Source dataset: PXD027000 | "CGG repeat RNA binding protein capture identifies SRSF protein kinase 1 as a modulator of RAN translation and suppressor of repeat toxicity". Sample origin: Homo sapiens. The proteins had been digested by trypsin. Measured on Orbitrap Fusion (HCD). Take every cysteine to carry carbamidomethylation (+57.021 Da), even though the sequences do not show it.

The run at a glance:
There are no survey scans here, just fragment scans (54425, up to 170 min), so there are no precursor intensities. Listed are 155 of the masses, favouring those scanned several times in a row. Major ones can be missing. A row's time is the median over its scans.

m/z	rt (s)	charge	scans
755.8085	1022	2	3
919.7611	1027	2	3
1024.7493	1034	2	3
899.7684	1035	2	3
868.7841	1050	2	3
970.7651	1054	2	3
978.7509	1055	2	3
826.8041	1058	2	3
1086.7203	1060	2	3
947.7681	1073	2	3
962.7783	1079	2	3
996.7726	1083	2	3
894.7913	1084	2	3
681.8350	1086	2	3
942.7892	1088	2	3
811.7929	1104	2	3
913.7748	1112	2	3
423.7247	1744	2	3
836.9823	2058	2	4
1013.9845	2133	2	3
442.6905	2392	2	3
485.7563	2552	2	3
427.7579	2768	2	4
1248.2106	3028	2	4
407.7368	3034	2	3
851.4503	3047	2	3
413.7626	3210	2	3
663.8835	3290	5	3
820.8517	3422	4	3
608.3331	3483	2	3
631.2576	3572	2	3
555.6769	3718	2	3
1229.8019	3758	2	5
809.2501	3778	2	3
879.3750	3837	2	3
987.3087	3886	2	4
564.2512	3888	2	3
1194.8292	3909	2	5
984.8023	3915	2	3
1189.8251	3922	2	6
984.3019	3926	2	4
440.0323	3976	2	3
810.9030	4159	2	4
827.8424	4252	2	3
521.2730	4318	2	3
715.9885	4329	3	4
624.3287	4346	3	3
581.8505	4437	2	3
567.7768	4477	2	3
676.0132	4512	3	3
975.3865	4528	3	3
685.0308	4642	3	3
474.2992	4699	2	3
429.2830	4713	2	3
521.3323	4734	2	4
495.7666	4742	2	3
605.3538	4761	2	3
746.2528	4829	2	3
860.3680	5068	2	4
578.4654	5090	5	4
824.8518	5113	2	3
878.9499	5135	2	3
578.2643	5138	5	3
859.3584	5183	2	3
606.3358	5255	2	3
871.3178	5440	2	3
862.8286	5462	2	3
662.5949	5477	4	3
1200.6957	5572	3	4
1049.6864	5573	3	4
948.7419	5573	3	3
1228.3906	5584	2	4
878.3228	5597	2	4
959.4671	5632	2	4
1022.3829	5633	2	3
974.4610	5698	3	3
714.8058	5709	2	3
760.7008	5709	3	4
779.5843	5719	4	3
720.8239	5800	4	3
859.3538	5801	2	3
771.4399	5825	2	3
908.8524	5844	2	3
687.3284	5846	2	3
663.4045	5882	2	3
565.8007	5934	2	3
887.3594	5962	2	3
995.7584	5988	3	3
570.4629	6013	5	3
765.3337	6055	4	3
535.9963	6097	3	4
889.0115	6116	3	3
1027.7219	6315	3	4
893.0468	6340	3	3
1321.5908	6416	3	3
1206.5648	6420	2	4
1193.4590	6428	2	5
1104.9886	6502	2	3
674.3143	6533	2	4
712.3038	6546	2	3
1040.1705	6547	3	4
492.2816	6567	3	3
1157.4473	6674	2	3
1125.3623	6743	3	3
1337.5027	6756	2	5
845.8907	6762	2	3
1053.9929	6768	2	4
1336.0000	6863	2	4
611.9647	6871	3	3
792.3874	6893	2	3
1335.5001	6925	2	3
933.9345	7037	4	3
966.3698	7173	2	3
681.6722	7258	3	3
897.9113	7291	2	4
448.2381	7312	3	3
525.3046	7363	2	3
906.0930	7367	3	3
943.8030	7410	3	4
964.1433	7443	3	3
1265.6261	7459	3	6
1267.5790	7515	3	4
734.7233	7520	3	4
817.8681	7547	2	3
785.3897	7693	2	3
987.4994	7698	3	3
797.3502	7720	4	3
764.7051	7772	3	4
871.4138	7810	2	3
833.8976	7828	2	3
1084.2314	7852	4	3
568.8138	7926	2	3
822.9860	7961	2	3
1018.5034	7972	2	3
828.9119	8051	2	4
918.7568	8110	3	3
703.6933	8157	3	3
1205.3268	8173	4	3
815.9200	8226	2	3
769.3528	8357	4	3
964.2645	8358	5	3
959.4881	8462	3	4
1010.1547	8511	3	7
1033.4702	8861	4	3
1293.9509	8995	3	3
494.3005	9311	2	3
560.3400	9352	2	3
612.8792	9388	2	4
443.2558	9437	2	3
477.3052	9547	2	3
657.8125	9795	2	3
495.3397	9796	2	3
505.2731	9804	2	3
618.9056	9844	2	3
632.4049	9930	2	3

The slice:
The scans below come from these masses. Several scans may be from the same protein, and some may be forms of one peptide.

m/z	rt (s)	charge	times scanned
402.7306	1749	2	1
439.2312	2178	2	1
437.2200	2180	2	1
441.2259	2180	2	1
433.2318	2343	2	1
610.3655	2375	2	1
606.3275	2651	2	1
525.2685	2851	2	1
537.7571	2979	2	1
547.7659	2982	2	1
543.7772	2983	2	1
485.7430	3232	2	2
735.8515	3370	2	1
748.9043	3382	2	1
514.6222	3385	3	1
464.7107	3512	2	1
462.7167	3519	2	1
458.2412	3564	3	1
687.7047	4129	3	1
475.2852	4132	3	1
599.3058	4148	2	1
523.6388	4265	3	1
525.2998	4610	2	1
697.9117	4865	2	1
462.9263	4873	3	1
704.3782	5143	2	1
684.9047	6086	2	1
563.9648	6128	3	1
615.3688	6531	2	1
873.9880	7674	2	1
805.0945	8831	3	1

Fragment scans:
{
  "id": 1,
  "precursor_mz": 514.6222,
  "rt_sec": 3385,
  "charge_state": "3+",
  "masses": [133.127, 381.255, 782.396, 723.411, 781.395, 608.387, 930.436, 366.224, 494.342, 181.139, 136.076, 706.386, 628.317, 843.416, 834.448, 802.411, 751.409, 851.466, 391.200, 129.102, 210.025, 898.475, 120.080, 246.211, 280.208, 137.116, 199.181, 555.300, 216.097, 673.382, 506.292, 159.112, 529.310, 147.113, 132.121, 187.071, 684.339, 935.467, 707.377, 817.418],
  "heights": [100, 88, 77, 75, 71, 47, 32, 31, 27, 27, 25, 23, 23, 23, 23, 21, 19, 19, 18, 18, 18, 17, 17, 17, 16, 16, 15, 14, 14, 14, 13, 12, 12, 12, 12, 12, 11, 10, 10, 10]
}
Peak assignments: 181.139 y1 +R(+6.02), 280.208 y2 +V, 381.255 y3 +T, 494.342 y4 +I, 608.387 y5 +N, 723.411 y6 +D, 851.466 y7 +Q, 246.211 b2 +LK(+4.03), 706.386 y6-NH3, 834.448 y7-NH3, 673.382 b6-H2O
Proposed peptide: LK(+4.03)ESQTQDNITVR(+6.02), near certain
Source protein: Regulator of nonsense transcripts 1 (UPF1, Q92900)

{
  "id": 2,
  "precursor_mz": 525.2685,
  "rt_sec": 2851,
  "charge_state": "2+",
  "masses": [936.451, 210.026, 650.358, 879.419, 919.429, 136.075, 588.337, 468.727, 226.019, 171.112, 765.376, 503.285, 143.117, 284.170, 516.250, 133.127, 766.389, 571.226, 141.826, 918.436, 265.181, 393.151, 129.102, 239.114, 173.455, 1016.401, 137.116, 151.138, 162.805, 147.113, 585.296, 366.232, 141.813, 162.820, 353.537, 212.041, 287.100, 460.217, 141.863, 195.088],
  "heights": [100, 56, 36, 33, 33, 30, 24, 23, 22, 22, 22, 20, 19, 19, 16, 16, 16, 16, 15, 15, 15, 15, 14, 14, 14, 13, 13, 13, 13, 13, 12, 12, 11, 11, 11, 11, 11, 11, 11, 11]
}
Peak assignments: 151.138 y1 +K(+4.03), 265.181 y2 +N, 366.232 y3 +T, 503.285 y4 +H, 650.358 y5 +F, 765.376 y6 +D, 879.419 y7 +N, 936.451 y8 +G, 468.727 y8++, 171.112 b2 +LG, 133.127 y1-H2O, 918.436 y8-H2O, 919.429 y8-NH3, 460.217 y8-NH3++, 143.117 a2, 239.114 int HT, 287.100 int GND
Proposed peptide: LGNDFHTNK(+4.03), near certain
Source protein: Small ribosomal subunit protein eS17 (RPS17, P08708)

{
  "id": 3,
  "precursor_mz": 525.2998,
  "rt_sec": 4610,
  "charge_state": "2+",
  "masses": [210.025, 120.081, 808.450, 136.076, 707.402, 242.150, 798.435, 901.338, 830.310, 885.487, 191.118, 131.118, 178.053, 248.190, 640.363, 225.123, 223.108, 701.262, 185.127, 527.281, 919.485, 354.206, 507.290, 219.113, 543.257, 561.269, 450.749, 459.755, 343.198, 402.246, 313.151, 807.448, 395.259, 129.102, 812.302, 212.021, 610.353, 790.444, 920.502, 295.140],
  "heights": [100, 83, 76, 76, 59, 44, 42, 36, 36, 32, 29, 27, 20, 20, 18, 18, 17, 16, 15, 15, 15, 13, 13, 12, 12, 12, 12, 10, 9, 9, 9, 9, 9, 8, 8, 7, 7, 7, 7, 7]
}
Peak assignments: 248.190 y2 +PK(+4.03), 395.259 y3 +F, 610.353 y5 +NT, 707.402 y6 +P, 354.206 y6++, 808.450 y7 +T, 242.150 b2 +LQ, 343.198 b3 +T, 790.444 y7-H2O, 919.485 y8-NH3, 459.755 y8-H2O++, 225.123 b2-NH3, 295.140 int TPN-H2O, 313.151 int TPN, 120.081 imm. F
Proposed peptide: LQTPNTFPK(+4.03), near certain
Source protein: Nucleolar and coiled-body phosphoprotein 1 (NOLC1, Q14978)

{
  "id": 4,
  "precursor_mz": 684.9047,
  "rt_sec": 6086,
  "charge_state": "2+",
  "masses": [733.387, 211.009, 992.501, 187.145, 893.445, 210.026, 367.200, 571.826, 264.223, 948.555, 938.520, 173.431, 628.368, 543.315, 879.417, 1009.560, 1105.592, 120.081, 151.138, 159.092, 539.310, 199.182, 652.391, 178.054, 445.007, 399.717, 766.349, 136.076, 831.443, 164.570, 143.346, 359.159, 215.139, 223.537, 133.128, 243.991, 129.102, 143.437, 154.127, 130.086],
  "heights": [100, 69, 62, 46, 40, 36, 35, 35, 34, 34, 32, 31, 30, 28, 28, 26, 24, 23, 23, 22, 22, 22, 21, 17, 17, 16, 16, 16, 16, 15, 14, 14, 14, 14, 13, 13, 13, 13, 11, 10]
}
Peak assignments: 151.138 y1 +K(+4.03), 264.223 y2 +I, 948.555 y8, 543.315 y9++ +H, 571.826 y10++ +G, 628.368 y11++ +L, 893.445 b8, 992.501 b9 +V, 1105.592 b10 +I, 133.128 y1-H2O, 199.182 a2
Proposed peptide: LLGHEVEDVIIK(+4.03), near certain
Source protein: Regulator of nonsense transcripts 1 (UPF1, Q92900)

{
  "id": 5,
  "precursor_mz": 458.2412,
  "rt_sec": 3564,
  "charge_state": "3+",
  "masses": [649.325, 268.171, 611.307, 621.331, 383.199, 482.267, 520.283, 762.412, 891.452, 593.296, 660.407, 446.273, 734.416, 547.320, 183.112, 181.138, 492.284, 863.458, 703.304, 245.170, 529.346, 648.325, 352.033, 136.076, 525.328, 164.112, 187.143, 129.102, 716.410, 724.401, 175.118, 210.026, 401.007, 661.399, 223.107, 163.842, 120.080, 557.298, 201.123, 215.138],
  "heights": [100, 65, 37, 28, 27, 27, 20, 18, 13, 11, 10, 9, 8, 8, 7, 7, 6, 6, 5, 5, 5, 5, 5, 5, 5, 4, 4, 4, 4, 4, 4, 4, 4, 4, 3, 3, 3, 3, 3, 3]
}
Peak assignments: 181.138 y1 +R(+6.02), 268.171 y2 +S, 383.199 y3 +D, 482.267 y4 +V, 611.307 y5 +E, 724.401 y6 +I, 520.283 b4, 649.325 b5 +E, 762.412 b6 +I, 891.452 b7 +E, 164.112 y1-NH3, 593.296 y5-H2O, 245.170 b2-NH3, 492.284 a4, 621.331 a5, 734.416 a6, 863.458 a7
Proposed peptide: VR(+6.02)EEEIEVDSR(+6.02), near certain
Source protein: Nucleolar and coiled-body phosphoprotein 1 (NOLC1, Q14978)

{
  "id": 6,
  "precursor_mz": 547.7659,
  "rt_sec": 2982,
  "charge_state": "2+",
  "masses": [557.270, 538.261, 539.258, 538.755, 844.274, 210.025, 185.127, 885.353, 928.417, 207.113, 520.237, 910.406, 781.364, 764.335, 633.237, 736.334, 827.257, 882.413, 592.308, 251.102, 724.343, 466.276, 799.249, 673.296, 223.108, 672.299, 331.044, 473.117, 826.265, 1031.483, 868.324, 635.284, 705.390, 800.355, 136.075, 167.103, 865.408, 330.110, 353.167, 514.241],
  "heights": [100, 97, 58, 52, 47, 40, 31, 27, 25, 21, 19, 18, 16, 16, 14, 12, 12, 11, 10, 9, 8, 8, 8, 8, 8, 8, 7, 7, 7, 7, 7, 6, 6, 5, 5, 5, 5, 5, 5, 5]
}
Peak assignments: 185.127 y1 +R(+10.01), 557.270 y4 +WGE, 672.299 y5 +D, 800.355 y7 +AG, 928.417 y9 +GA, 538.261 b6, 724.343 b7 +W, 781.364 b8 +G, 910.406 b9 +E, 207.113 b2-NH3, 764.335 b8-NH3, 882.413 a9, 538.755 p-H2O++, 539.258 p-NH3++
Proposed peptide: R(+10.01)GAAGDWGER(+10.01), near certain
Source protein: Nucleolar and coiled-body phosphoprotein 1 (NOLC1, Q14978)

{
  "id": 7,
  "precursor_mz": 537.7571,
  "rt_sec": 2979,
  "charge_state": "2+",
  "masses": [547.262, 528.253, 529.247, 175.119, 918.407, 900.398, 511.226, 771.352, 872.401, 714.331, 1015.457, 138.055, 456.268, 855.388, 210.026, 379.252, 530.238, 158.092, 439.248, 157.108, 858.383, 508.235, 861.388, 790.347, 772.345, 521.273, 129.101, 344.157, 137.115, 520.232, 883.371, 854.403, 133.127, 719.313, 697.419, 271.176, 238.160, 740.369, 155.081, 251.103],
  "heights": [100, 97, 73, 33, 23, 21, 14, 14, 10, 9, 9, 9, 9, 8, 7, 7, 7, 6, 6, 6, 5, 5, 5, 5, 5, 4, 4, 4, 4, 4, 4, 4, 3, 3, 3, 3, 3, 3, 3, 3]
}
Peak assignments: 175.119 y1 +R, 547.262 y4 +WGE, 719.313 y6 +GD, 790.347 y7 +A, 861.388 y8 +A, 918.407 y9 +G, 528.253 b6, 714.331 b7 +W, 771.352 b8 +G, 900.398 b9 +E, 157.108 y1-H2O, 158.092 y1-NH3, 344.157 y3-NH3, 530.238 y4-NH3, 511.226 b6-NH3, 883.371 b9-NH3, 872.401 a9, 529.247 p-NH3++
Proposed peptide: RGAAGDWGER, near certain
Source protein: Nucleolar and coiled-body phosphoprotein 1 (NOLC1, Q14978)

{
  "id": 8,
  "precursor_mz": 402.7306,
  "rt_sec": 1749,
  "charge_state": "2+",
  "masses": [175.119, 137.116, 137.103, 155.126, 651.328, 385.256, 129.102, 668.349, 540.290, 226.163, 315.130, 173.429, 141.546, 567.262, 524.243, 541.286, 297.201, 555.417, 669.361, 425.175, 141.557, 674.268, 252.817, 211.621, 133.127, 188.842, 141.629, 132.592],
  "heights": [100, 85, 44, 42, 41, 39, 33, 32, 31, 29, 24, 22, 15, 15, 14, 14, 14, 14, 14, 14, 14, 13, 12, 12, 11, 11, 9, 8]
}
Peak assignments: 155.126 y1 +K(+8.01), 226.163 y2 +A, 297.201 y3 +A, 540.290 y5 +NE, 668.349 y6 +Q, 137.116 y1-H2O, 651.328 y6-NH3, 315.130 int NEA
Proposed peptide: K(+8.01)QNEAAK(+8.01), near certain
Source protein: Nucleolar and coiled-body phosphoprotein 1 (NOLC1, Q14978)

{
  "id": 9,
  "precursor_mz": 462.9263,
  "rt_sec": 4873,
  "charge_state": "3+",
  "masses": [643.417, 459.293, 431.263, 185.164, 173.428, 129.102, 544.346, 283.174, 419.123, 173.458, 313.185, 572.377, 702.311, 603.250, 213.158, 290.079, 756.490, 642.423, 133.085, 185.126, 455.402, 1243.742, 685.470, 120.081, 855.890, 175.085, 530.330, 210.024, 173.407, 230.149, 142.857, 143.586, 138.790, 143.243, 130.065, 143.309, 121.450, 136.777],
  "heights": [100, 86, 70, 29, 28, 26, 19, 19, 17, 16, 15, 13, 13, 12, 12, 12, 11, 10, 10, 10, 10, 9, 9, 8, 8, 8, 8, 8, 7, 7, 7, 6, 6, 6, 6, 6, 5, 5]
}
Peak assignments: 459.293 y4, 230.149 y4++, 572.377 y5 +I, 685.470 y6 +I, 756.490 y7 +A, 702.311 b6, 129.102 y1-H2O, 313.185 int PSK, 419.123 int CEE
Proposed peptide: VCEEIAIIPSKK, very likely
Source protein: Small ribosomal subunit protein eS17 (RPS17, P08708)

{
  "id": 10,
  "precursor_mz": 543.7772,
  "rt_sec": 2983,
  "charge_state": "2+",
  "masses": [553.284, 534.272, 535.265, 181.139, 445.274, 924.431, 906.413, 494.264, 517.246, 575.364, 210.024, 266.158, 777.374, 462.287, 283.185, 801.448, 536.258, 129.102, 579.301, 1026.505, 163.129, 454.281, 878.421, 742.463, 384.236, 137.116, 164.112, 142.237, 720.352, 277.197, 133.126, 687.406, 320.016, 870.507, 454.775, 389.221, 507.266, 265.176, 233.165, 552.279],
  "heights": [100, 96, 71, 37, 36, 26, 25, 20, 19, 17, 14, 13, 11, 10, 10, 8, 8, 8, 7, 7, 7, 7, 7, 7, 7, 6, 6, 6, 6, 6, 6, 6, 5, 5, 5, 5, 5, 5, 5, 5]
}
Peak assignments: 181.139 y1 +R(+6.02), 553.284 y4 +WGE, 924.431 y9, 534.272 b6, 720.352 b7 +W, 777.374 b8 +G, 906.413 b9 +E, 163.129 y1-H2O, 164.112 y1-NH3, 536.258 y4-NH3, 517.246 b6-NH3, 878.421 a9, 535.265 p-NH3++
Proposed peptide: R(+6.02)GAAGDWGER(+6.02), near certain
Source protein: Nucleolar and coiled-body phosphoprotein 1 (NOLC1, Q14978)

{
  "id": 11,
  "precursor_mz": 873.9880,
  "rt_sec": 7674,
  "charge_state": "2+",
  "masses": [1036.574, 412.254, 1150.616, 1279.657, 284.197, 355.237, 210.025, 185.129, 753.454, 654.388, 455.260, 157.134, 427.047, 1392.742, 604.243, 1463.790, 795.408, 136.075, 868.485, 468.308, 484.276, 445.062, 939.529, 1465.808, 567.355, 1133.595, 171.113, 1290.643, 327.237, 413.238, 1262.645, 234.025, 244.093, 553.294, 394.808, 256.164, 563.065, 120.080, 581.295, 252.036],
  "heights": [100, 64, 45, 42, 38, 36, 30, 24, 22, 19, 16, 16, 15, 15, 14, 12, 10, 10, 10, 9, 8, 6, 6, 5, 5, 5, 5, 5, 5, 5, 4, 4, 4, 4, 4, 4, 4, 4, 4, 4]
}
Peak assignments: 567.355 y5, 654.388 y6 +S, 753.454 y7 +V, 868.485 y8 +D, 939.529 y9 +A, 1036.574 y10 +P, 1150.616 y11 +N, 1279.657 y12 +E, 1392.742 y13 +I, 1463.790 y14 +A, 185.129 b2 +AI, 284.197 b3 +V, 355.237 b4 +A, 1133.595 y11-NH3, 157.134 a2, 327.237 a4, 171.113 int VA, 244.093 int EN, 413.238 int VAIE
Proposed peptide: AIVAIENPADVSVISSR(+6.02), near certain
Source protein: Small ribosomal subunit protein uS2 (RPSA, P08865) (or a close relative)

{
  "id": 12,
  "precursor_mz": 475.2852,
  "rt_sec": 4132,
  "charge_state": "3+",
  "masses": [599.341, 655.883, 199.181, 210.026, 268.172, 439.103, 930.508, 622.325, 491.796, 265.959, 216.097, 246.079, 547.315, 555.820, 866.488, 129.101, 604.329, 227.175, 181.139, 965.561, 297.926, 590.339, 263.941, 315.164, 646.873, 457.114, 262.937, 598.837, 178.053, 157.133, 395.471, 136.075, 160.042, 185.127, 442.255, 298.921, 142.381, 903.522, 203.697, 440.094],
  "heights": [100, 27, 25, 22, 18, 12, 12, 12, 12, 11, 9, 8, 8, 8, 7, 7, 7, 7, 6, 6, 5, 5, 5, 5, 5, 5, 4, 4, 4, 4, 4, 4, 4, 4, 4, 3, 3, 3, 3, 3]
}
Peak assignments: 181.139 y1 +R(+6.02), 268.172 y2 +S, 622.325 y5 +PQE, 491.796 y8++ +VVR(+6.02), 555.820 y9++ +Q, 599.341 y10++ +S, 655.883 y11++ +L, 227.175 b2 +LL, 866.488 y7-NH3, 965.561 y8-NH3, 547.315 y9-NH3++, 590.339 y10-H2O++, 646.873 y11-H2O++, 199.181 a2, 216.097 int SQ, 315.164 int SQV
Proposed peptide: LLSQVVR(+6.02)PQESR(+6.02), near certain
Source protein: Zinc finger CCCH domain-containing protein 13 (ZC3H13, Q5T200)

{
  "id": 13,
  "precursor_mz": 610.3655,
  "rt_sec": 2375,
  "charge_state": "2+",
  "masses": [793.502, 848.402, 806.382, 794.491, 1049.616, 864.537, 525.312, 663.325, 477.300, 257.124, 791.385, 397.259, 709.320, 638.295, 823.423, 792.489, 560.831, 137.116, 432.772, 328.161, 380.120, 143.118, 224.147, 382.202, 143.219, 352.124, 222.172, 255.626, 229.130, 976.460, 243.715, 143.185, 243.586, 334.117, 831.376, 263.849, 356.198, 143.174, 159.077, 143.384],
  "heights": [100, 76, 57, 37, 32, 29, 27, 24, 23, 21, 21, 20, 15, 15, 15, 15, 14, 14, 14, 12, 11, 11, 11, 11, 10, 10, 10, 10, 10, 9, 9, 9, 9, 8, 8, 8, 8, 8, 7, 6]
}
Peak assignments: 222.172 y2 +AK(+4.03), 477.300 y5 +PAS, 793.502 y8 +PSK(+4.03), 397.259 y8++, 864.537 y9 +A, 432.772 y9++, 1049.616 y12 +GGA, 525.312 y12++, 560.831 y13++ +A, 143.118 a2, 257.124 int AGGA
Proposed peptide: VAGGAAPSK(+4.03)PASAK(+4.03), very likely
Source protein: Nucleolar and coiled-body phosphoprotein 1 (NOLC1, Q14978)

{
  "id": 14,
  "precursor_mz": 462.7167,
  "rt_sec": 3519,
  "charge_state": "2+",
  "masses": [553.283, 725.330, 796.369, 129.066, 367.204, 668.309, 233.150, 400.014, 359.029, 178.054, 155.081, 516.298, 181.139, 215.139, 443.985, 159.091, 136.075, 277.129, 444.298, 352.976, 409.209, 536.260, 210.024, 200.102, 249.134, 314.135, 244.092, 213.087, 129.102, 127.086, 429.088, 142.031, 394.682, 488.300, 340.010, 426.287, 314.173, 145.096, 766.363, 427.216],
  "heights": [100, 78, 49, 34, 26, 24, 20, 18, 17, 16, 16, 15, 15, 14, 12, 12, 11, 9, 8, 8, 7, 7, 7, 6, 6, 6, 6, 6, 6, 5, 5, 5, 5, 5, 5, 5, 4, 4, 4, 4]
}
Peak assignments: 181.139 y1 +R(+6.02), 367.204 y3 +GE, 553.283 y4 +W, 668.309 y5 +D, 725.330 y6 +G, 796.369 y7 +A, 129.066 b2 +GA, 200.102 b3 +A, 536.260 y4-NH3, 244.092 int AGD, 159.091 imm. W
Proposed peptide: GAAGDWGER(+6.02), near certain
Source protein: Nucleolar and coiled-body phosphoprotein 1 (NOLC1, Q14978)

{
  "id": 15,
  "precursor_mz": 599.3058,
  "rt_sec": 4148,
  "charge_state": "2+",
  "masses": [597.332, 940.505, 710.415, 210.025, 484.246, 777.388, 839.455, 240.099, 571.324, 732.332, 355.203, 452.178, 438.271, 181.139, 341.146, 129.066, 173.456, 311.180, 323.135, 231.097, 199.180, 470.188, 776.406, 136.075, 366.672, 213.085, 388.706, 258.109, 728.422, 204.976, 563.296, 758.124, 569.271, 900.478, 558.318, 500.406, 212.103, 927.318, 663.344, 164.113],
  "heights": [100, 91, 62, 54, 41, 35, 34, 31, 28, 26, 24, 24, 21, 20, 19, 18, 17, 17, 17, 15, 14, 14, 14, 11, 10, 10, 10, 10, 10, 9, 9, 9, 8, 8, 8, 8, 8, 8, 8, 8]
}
Peak assignments: 181.139 y1 +R(+6.02), 355.203 y3 +SS, 484.246 y4 +E, 597.332 y5 +L, 710.415 y6 +I, 839.455 y7 +E, 940.505 y8 +T, 258.109 b2 +EQ, 164.113 y1-NH3, 240.099 b2-H2O, 341.146 b3-H2O, 470.188 b4-H2O, 213.085 int TE-H2O, 231.097 int TE
Proposed peptide: EQTEILESSR(+6.02), near certain
Source protein: Zinc finger CCCH domain-containing protein 13 (ZC3H13, Q5T200)

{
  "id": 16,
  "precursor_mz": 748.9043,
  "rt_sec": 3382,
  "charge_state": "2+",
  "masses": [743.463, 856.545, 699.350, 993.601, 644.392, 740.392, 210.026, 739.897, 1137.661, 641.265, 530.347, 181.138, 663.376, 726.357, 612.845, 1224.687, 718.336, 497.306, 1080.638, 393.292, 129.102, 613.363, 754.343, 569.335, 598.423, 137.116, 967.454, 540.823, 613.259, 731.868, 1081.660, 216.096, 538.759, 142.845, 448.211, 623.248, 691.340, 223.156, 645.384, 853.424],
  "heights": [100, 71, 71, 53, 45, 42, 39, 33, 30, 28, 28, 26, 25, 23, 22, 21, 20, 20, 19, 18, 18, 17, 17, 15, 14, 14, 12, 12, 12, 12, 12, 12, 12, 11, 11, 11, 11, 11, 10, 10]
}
Peak assignments: 181.138 y1 +R(+6.02), 393.292 y3 +LV, 530.347 y4 +H, 644.392 y5 +N, 743.463 y6 +V, 856.545 y7 +I, 993.601 y8 +H, 497.306 y8++, 1080.638 y9 +S, 540.823 y9++, 1137.661 y10 +G, 569.335 y10++, 1224.687 y11 +S, 612.845 y11++, 663.376 y12++ +T, 641.265 b7, 754.343 b8 +I, 853.424 b9 +V, 967.454 b10 +N, 623.248 b7-H2O, 726.357 a8, 739.897 p-H2O++, 740.392 p-NH3++, 216.096 int NT
Proposed peptide: GNTSGSHIVNHLVR(+6.02), near certain
Source protein: Regulator of nonsense transcripts 1 (UPF1, Q92900)

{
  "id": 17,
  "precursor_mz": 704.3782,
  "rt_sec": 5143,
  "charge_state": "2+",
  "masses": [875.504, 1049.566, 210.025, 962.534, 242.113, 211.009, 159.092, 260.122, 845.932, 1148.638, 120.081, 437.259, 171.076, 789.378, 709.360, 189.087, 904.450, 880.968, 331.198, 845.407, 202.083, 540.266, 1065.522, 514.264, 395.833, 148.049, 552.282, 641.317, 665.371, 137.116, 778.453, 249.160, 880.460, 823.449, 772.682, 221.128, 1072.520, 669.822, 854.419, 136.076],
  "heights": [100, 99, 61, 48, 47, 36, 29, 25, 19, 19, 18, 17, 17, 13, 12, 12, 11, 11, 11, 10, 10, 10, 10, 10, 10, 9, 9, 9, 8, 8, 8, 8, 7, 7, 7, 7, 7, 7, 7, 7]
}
Peak assignments: 437.259 y3 +QQR(+6.02), 552.282 y4 +D, 665.371 y5 +L, 778.453 y6 +L, 875.504 y7 +P, 962.534 y8 +S, 1049.566 y9 +S, 1148.638 y10 +V, 189.087 b2 +TS, 260.122 b3 +A, 171.076 b2-H2O, 242.113 b3-H2O
Proposed peptide: TSAVSSPLLDQQR(+6.02), near certain
Source protein: Zinc finger CCCH domain-containing protein 13 (ZC3H13, Q5T200)

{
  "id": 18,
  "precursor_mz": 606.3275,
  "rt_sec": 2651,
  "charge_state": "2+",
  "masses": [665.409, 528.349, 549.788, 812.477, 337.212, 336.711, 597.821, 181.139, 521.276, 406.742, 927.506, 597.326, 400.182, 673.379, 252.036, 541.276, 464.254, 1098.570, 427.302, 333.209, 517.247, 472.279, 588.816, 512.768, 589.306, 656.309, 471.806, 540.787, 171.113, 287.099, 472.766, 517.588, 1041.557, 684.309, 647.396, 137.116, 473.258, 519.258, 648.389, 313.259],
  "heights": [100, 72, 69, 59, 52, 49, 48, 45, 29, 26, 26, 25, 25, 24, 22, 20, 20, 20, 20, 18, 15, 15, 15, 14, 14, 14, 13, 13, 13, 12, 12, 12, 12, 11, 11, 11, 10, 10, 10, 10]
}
Against scan 2, this peptide measures about 162.12 Da heavier. The peaks in common include that scan's b2. Moved by the same mass: that scan's y1 to 313.259 (y2 here), y2 to 427.302 (y3 here), y3 to 528.349 (y4 here), y4 to 665.409 (y5 here), y5 to 812.477 (y6 here).
Peak assignments: 181.139 y1 +R(+6.02), 313.259 y2 +K(+4.03), 427.302 y3 +N, 528.349 y4 +T, 665.409 y5 +H, 333.209 y5++, 812.477 y6 +F, 406.742 y6++, 927.506 y7 +D, 464.254 y7++, 521.276 y8++ +N, 1098.570 y9 +G, 549.788 y9++, 171.113 b2 +LG, 400.182 b4 +ND, 684.309 b6 +FH, 647.396 y5-H2O, 512.768 y8-NH3++, 540.787 y9-H2O++, 541.276 y9-NH3++, 597.326 p-H2O++, 597.821 p-NH3++, 287.099 int GND
Proposed peptide: LGNDFHTNK(+4.03)R(+6.02), near certain
Source protein: Small ribosomal subunit protein eS17 (RPS17, P08708)

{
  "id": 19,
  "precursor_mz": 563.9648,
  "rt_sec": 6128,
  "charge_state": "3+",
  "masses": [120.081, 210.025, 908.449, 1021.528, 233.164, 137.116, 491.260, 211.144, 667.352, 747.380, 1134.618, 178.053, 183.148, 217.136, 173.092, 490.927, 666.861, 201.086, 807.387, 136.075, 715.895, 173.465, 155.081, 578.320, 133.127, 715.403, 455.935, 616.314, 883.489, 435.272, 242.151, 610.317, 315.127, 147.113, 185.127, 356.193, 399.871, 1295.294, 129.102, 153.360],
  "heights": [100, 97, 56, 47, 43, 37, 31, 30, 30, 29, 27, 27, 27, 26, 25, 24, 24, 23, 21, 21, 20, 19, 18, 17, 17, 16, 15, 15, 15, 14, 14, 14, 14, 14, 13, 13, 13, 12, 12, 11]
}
Peak assignments: 185.127 y1 +R(+10.01), 435.272 y3 +LH, 807.387 y6 +ENE, 908.449 y7 +T, 1021.528 y8 +L, 1134.618 y9 +L, 201.086 b2 +AE, 315.127 b3 +N, 883.489 b8, 173.092 a2, 356.193 int NLQ
Proposed peptide: AENLQLLTENELHR(+10.01), near certain
Source protein: Protein HEXIM1 (HEXIM1, O94992)

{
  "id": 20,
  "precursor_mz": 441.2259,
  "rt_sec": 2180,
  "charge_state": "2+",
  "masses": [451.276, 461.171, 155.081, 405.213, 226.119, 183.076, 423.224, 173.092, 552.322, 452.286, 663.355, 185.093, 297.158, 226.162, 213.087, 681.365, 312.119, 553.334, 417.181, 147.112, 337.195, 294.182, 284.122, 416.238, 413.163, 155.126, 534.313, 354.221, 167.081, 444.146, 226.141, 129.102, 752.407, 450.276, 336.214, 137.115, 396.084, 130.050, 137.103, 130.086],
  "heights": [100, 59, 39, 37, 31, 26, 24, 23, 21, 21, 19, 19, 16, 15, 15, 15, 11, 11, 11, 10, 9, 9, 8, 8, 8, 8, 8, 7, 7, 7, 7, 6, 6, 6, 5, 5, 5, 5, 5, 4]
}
Peak assignments: 155.126 y1 +K(+8.01), 226.162 y2 +A, 354.221 y3 +Q, 451.276 y4 +P, 226.141 y4++, 552.322 y5 +T, 681.365 y6 +E, 752.407 y7 +A, 137.115 y1-H2O, 336.214 y3-H2O, 337.195 y3-NH3, 534.313 y5-H2O, 663.355 y6-H2O, 183.076 b2-H2O, 312.119 b3-H2O, 413.163 b4-H2O, 173.092 a2, 226.119 int PQ, 297.158 int PQA
Proposed peptide: EAETPQAK(+8.01), near certain
Source protein: Nucleolar and coiled-body phosphoprotein 1 (NOLC1, Q14978)

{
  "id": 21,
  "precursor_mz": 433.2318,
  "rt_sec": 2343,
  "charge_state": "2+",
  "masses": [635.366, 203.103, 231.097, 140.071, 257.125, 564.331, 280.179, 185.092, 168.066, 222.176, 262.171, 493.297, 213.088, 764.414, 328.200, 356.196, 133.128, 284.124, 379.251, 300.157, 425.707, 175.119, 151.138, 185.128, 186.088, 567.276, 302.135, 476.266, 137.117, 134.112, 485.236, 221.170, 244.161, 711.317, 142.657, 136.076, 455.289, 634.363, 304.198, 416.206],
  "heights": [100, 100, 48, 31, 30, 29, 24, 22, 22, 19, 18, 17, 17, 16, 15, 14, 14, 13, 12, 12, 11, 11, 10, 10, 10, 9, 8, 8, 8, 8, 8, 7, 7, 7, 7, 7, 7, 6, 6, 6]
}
Peak assignments: 151.138 y1 +K(+4.03), 280.179 y2 +E, 379.251 y3 +V, 493.297 y4 +N, 564.331 y5 +A, 635.366 y6 +A, 764.414 y7 +E, 231.097 b2 +TE, 302.135 b3 +A, 133.128 y1-H2O, 134.112 y1-NH3, 262.171 y2-H2O, 476.266 y4-NH3, 213.088 b2-H2O, 284.124 b3-H2O, 203.103 a2, 186.088 int AN, 257.125 int AAN, 356.196 int AANV
Proposed peptide: TEAANVEK(+4.03), near certain
Source protein: Regulator of nonsense transcripts 1 (UPF1, Q92900)

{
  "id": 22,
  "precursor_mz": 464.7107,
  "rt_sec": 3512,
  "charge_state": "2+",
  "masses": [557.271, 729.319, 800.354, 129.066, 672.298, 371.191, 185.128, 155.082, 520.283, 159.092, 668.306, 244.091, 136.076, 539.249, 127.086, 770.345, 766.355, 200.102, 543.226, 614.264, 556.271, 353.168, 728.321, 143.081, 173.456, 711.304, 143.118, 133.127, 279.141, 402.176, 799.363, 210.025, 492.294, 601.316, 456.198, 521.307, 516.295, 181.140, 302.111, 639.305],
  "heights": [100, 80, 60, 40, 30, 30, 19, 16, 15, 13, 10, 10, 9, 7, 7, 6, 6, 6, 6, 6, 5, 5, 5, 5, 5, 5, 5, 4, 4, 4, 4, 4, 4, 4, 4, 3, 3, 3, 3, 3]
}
Relative to scan 6, this peptide measures about 166.11 Da lighter. The peaks in common include that scan's y1, y4, y5 and y7.
Peak assignments: 185.128 y1 +R(+10.01), 371.191 y3 +GE, 557.271 y4 +W, 279.141 y4++, 672.298 y5 +D, 729.319 y6 +G, 800.354 y7 +A, 129.066 b2 +GA, 200.102 b3 +A, 711.304 y6-H2O, 456.198 p-NH3++, 143.081 int AA, 244.091 int AGD, 302.111 int DW, 159.092 imm. W
Proposed peptide: GAAGDWGER(+10.01), near certain
Source protein: Nucleolar and coiled-body phosphoprotein 1 (NOLC1, Q14978)

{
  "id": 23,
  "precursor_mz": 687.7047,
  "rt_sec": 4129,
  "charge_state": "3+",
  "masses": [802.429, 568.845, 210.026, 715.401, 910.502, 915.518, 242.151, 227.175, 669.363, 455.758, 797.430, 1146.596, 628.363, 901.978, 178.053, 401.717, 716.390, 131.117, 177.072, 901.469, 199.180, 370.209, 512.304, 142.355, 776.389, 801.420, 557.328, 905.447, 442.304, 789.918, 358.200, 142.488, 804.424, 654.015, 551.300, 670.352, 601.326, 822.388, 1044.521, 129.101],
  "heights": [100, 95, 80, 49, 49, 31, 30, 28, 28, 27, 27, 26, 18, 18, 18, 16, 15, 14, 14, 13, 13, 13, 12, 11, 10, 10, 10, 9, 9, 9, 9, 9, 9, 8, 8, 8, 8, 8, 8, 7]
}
Peak assignments: 442.304 y3 +EK(+4.03)R(+6.02), 557.328 y4 +D, 628.363 y5 +A, 715.401 y6 +S, 358.200 y6++, 802.429 y7 +S, 401.717 y7++, 915.518 y8 +L, 551.300 y10++ +GE, 789.918 y14++, 242.151 b2 +LQ, 370.209 b3 +Q, 1146.596 b10, 901.469 y16-H2O++, 901.978 y16-NH3++
Proposed peptide: LQQLK(+4.03)DETGELSSADEK(+4.03)R(+6.02), near certain
Source protein: Regulator of nonsense transcripts 1 (UPF1, Q92900)

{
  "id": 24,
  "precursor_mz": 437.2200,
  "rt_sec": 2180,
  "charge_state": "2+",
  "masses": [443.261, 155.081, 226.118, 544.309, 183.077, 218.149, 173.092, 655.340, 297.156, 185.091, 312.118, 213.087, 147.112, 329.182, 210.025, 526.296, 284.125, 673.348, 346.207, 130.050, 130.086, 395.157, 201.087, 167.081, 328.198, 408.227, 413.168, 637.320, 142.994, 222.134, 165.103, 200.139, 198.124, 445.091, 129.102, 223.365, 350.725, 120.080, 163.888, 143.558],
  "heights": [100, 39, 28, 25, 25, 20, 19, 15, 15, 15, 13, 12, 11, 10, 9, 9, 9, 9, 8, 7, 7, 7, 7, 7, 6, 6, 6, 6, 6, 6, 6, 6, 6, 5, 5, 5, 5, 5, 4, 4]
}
Against scan 20, the neutral mass is about 8.01 Da lighter. Shifted by that mass, divided by the ion's charge: scan 20's y1 to 147.112, y2 to 218.149, y3 to 346.207, y4 to 443.261, y4++ to 222.134.
Peak assignments: 147.112 y1 +K, 218.149 y2 +A, 346.207 y3 +Q, 443.261 y4 +P, 222.134 y4++, 544.309 y5 +T, 673.348 y6 +E, 201.087 b2 +EA, 129.102 y1-H2O, 130.086 y1-NH3, 200.139 y2-H2O, 328.198 y3-H2O, 329.182 y3-NH3, 526.296 y5-H2O, 655.340 y6-H2O, 183.077 b2-H2O, 312.118 b3-H2O, 413.168 b4-H2O, 173.092 a2, 198.124 int PQ-CO, 226.118 int PQ, 297.156 int PQA
Proposed peptide: EAETPQAK, near certain
Source protein: Nucleolar and coiled-body phosphoprotein 1 (NOLC1, Q14978)

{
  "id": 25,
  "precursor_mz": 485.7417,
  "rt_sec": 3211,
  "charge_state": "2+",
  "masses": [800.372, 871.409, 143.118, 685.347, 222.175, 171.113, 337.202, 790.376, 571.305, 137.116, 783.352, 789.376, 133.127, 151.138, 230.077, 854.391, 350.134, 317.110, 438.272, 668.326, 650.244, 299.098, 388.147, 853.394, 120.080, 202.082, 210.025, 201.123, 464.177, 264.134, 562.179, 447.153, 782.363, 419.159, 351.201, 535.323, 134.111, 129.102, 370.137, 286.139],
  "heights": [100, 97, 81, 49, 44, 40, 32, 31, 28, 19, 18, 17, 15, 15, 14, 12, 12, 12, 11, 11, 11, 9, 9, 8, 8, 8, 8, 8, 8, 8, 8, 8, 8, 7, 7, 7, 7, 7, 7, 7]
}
Peak assignments: 151.138 y1 +K(+4.03), 222.175 y2 +A, 337.202 y3 +D, 571.305 y5 +SF, 685.347 y6 +N, 800.372 y7 +D, 871.409 y8 +A, 171.113 b2 +VA, 286.139 b3 +D, 133.127 y1-H2O, 134.111 y1-NH3, 782.363 y7-H2O, 783.352 y7-NH3, 853.394 y8-H2O, 854.391 y8-NH3, 143.118 a2, 202.082 int NS, 230.077 int DN, 299.098 int DNS-H2O, 317.110 int DNS, 350.134 int SFD, 388.147 int ADNS, 464.177 int DNSF, 120.080 imm. F
Proposed peptide: VADNSFDAK(+4.03), near certain
Source protein: Nucleolar and coiled-body phosphoprotein 1 (NOLC1, Q14978)

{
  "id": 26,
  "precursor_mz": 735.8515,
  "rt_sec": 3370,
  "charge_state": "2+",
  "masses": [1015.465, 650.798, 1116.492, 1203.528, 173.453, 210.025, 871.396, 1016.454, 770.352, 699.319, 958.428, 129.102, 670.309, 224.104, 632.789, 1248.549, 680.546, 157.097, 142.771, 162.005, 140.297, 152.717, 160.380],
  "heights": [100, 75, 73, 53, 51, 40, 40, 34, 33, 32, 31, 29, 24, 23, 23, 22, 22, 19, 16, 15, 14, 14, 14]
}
Peak assignments: 699.319 y5, 770.352 y6 +A, 871.396 y7 +T, 958.428 y8 +S, 1015.465 y9 +G, 1116.492 y10 +T, 1203.528 y11 +S, 650.798 y12++ +P, 670.309 y13-H2O++
Proposed peptide: LGPSTGSTAETQCR(+6.02), near certain
Source protein: Zinc finger CCCH domain-containing protein 13 (ZC3H13, Q5T200)

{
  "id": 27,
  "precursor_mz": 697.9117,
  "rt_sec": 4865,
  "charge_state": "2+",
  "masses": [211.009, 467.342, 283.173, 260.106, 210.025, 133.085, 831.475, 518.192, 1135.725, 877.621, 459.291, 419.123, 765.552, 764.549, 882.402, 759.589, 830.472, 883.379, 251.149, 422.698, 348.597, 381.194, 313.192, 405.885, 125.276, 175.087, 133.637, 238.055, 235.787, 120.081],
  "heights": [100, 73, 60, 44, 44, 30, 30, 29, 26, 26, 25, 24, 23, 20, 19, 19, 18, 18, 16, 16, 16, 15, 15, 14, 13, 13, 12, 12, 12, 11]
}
Peak assignments: 467.342 y4, 764.549 y7 +AII, 877.621 y8 +I, 1135.725 y10 +EE, 260.106 b2 +VC, 518.192 b4 +EE, 419.123 int CEE
Proposed peptide: VCEEIAIIPSK(+4.03)K(+4.03), likely
Source protein: Small ribosomal subunit protein eS17 (RPS17, P08708), if the peptide is right

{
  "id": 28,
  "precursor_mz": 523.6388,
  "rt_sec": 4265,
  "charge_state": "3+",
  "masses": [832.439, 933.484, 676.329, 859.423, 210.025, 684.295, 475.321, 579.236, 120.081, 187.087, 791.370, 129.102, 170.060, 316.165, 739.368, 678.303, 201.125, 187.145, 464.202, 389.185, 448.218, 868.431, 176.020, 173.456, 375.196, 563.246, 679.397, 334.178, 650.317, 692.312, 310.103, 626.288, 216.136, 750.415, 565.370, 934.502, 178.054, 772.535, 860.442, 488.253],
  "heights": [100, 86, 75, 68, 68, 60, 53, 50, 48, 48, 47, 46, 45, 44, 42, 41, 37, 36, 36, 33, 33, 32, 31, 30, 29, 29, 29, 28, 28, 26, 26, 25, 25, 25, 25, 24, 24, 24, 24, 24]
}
Peak assignments: none made
Proposed peptide: not identified

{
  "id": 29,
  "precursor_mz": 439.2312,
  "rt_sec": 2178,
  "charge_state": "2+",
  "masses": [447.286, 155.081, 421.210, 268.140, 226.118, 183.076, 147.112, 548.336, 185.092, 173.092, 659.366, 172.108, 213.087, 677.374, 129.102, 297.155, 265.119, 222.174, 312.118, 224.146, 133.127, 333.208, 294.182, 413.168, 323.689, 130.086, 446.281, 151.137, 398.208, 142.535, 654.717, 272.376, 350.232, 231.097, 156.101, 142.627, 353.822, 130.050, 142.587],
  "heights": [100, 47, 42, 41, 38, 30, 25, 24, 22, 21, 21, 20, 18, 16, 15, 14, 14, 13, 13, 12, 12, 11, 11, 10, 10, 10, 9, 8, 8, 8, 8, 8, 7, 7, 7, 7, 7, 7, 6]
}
Against scan 24, the neutral mass is about 4.02 Da heavier. Shifted by that mass, divided by the ion's charge: scan 24's y1 to 151.137, y2 to 222.174, y3 to 350.232, y4 to 447.286, y4++ to 224.146.
Peak assignments: 151.137 y1 +K(+4.03), 222.174 y2 +A, 350.232 y3 +Q, 447.286 y4 +P, 224.146 y4++, 548.336 y5 +T, 677.374 y6 +E, 133.127 y1-H2O, 333.208 y3-NH3, 659.366 y6-H2O, 183.076 b2-H2O, 312.118 b3-H2O, 413.168 b4-H2O, 173.092 a2, 213.087 int ET-H2O, 226.118 int PQ, 231.097 int ET, 297.155 int PQA
Proposed peptide: EAETPQAK(+4.03), near certain
Source protein: Nucleolar and coiled-body phosphoprotein 1 (NOLC1, Q14978)

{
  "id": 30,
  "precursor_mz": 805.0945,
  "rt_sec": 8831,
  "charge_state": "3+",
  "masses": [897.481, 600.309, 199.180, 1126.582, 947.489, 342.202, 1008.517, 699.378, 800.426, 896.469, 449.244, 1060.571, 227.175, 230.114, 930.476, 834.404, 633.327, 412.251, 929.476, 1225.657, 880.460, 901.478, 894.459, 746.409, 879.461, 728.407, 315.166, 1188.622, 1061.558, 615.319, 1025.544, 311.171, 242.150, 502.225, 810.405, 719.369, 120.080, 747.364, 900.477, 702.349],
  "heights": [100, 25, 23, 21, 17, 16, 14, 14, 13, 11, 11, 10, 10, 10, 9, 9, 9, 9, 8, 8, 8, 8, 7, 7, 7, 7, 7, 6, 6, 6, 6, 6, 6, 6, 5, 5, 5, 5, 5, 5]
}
Peak assignments: 412.251 y3 +NFK(+4.03), 600.309 y5 +GM, 699.378 y6 +V, 800.426 y7 +T, 897.481 y8 +P, 449.244 y8++, 1025.544 y9 +Q, 1126.582 y10 +T, 1225.657 y11 +V, 227.175 b2 +LL, 342.202 b3 +D, 633.327 b6 +FGS, 746.409 b7 +L, 947.489 b9 +SN, 1060.571 b10 +L, 1188.622 b11 +Q, 879.461 y8-H2O, 880.460 y8-NH3, 1008.517 y9-NH3, 615.319 b6-H2O, 728.407 b7-H2O, 929.476 b9-H2O, 199.180 a2, 230.114 int TQ, 242.150 int LQ, 315.166 int LSN, 120.080 imm. F, 930.476 b9-H2O M+1
Proposed peptide: LLDFGSLSNLQVTQPTVGMNFK(+4.03), near certain
Source protein: Small ribosomal subunit protein eS17 (RPS17, P08708)

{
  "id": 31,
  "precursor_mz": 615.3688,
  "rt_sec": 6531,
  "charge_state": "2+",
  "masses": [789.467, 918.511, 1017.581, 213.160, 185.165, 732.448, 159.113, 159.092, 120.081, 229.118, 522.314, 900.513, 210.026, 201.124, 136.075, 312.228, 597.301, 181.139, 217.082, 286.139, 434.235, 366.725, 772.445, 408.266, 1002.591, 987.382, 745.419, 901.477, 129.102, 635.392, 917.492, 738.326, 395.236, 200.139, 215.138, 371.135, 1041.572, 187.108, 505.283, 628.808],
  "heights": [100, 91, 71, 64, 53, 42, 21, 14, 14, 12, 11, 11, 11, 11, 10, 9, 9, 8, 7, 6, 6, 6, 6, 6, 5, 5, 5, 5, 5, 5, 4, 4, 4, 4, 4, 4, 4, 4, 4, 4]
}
Peak assignments: 181.139 y1 +R(+6.02), 408.266 y3 +NL, 522.314 y4 +N, 635.392 y5 +L, 732.448 y6 +P, 366.725 y6++, 789.467 y7 +G, 395.236 y7++, 918.511 y8 +E, 1017.581 y9 +V, 213.160 b2 +VL, 312.228 b3 +V, 505.283 y4-NH3, 772.445 y7-NH3, 901.477 y8-NH3, 185.165 a2, 201.124 int VE-CO, 229.118 int VE, 286.139 int VEG
Proposed peptide: VLVEGPLNNLR(+6.02), near certain
Source protein: Regulator of nonsense transcripts 1 (UPF1, Q92900)

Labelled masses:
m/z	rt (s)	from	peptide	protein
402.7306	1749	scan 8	K(+8.01)QNEAAK(+8.01)	NOLC1
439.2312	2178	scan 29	EAETPQAK(+4.03)	NOLC1
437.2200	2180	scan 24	EAETPQAK	NOLC1
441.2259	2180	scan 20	EAETPQAK(+8.01)	NOLC1
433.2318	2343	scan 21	TEAANVEK(+4.03)	UPF1
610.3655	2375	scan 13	VAGGAAPSK(+4.03)PASAK(+4.03)	NOLC1
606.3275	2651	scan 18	LGNDFHTNK(+4.03)R(+6.02)	RPS17
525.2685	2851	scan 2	LGNDFHTNK(+4.03)	RPS17
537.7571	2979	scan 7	RGAAGDWGER	NOLC1
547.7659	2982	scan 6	R(+10.01)GAAGDWGER(+10.01)	NOLC1
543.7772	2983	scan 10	R(+6.02)GAAGDWGER(+6.02)	NOLC1
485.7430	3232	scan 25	VADNSFDAK(+4.03)	NOLC1
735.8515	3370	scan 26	LGPSTGSTAETQCR(+6.02)	ZC3H13
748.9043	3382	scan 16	GNTSGSHIVNHLVR(+6.02)	UPF1
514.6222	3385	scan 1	LK(+4.03)ESQTQDNITVR(+6.02)	UPF1
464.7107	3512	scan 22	GAAGDWGER(+10.01)	NOLC1
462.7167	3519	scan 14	GAAGDWGER(+6.02)	NOLC1
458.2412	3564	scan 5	VR(+6.02)EEEIEVDSR(+6.02)	NOLC1
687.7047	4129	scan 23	LQQLK(+4.03)DETGELSSADEK(+4.03)R(+6.02)	UPF1
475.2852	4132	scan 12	LLSQVVR(+6.02)PQESR(+6.02)	ZC3H13
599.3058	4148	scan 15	EQTEILESSR(+6.02)	ZC3H13
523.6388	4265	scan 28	unknown	-
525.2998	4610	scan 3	LQTPNTFPK(+4.03)	NOLC1
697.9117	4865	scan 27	VCEEIAIIPSK(+4.03)K(+4.03) (uncertain)	RPS17, if the peptide is right
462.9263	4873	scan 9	VCEEIAIIPSKK	RPS17
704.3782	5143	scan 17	TSAVSSPLLDQQR(+6.02)	ZC3H13
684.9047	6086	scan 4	LLGHEVEDVIIK(+4.03)	UPF1
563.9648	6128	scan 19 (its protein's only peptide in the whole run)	AENLQLLTENELHR(+10.01)	HEXIM1 (rests on one peptide)
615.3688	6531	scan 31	VLVEGPLNNLR(+6.02)	UPF1
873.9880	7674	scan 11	AIVAIENPADVSVISSR(+6.02)	RPSA (or a close relative)
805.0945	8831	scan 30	LLDFGSLSNLQVTQPTVGMNFK(+4.03)	RPS17

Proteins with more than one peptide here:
- Scans 1, 4, 16, 21, 23 and 31: 6 peptides of Regulator of nonsense transcripts 1 (UPF1, Q92900). These scans cover residues 149-162, 320-332, 456-467, 588-605, 779-786 and 908-918 of its 1129 residues.
- Scans 2, 9, 18 and 30: 4 peptides of Small ribosomal subunit protein eS17 (RPS17, P08708). These scans cover residues 24-45 and 108-129 of its 135 residues. Scan 27 may belong here too.
- Scans 3, 5, 6, 7, 8, 10, 13, 14, 20, 22, 24, 25 and 29: 8 peptides of Nucleolar and coiled-body phosphoprotein 1 (NOLC1, Q14978). These scans cover residues 497-510, 587-601, 605-613 and 628-657 of its 699 residues.
- Scans 12, 15, 17 and 26: 4 peptides of Zinc finger CCCH domain-containing protein 13 (ZC3H13, Q5T200). These scans cover residues 30-43, 237-249, 863-874 and 922-931 of its 1668 residues.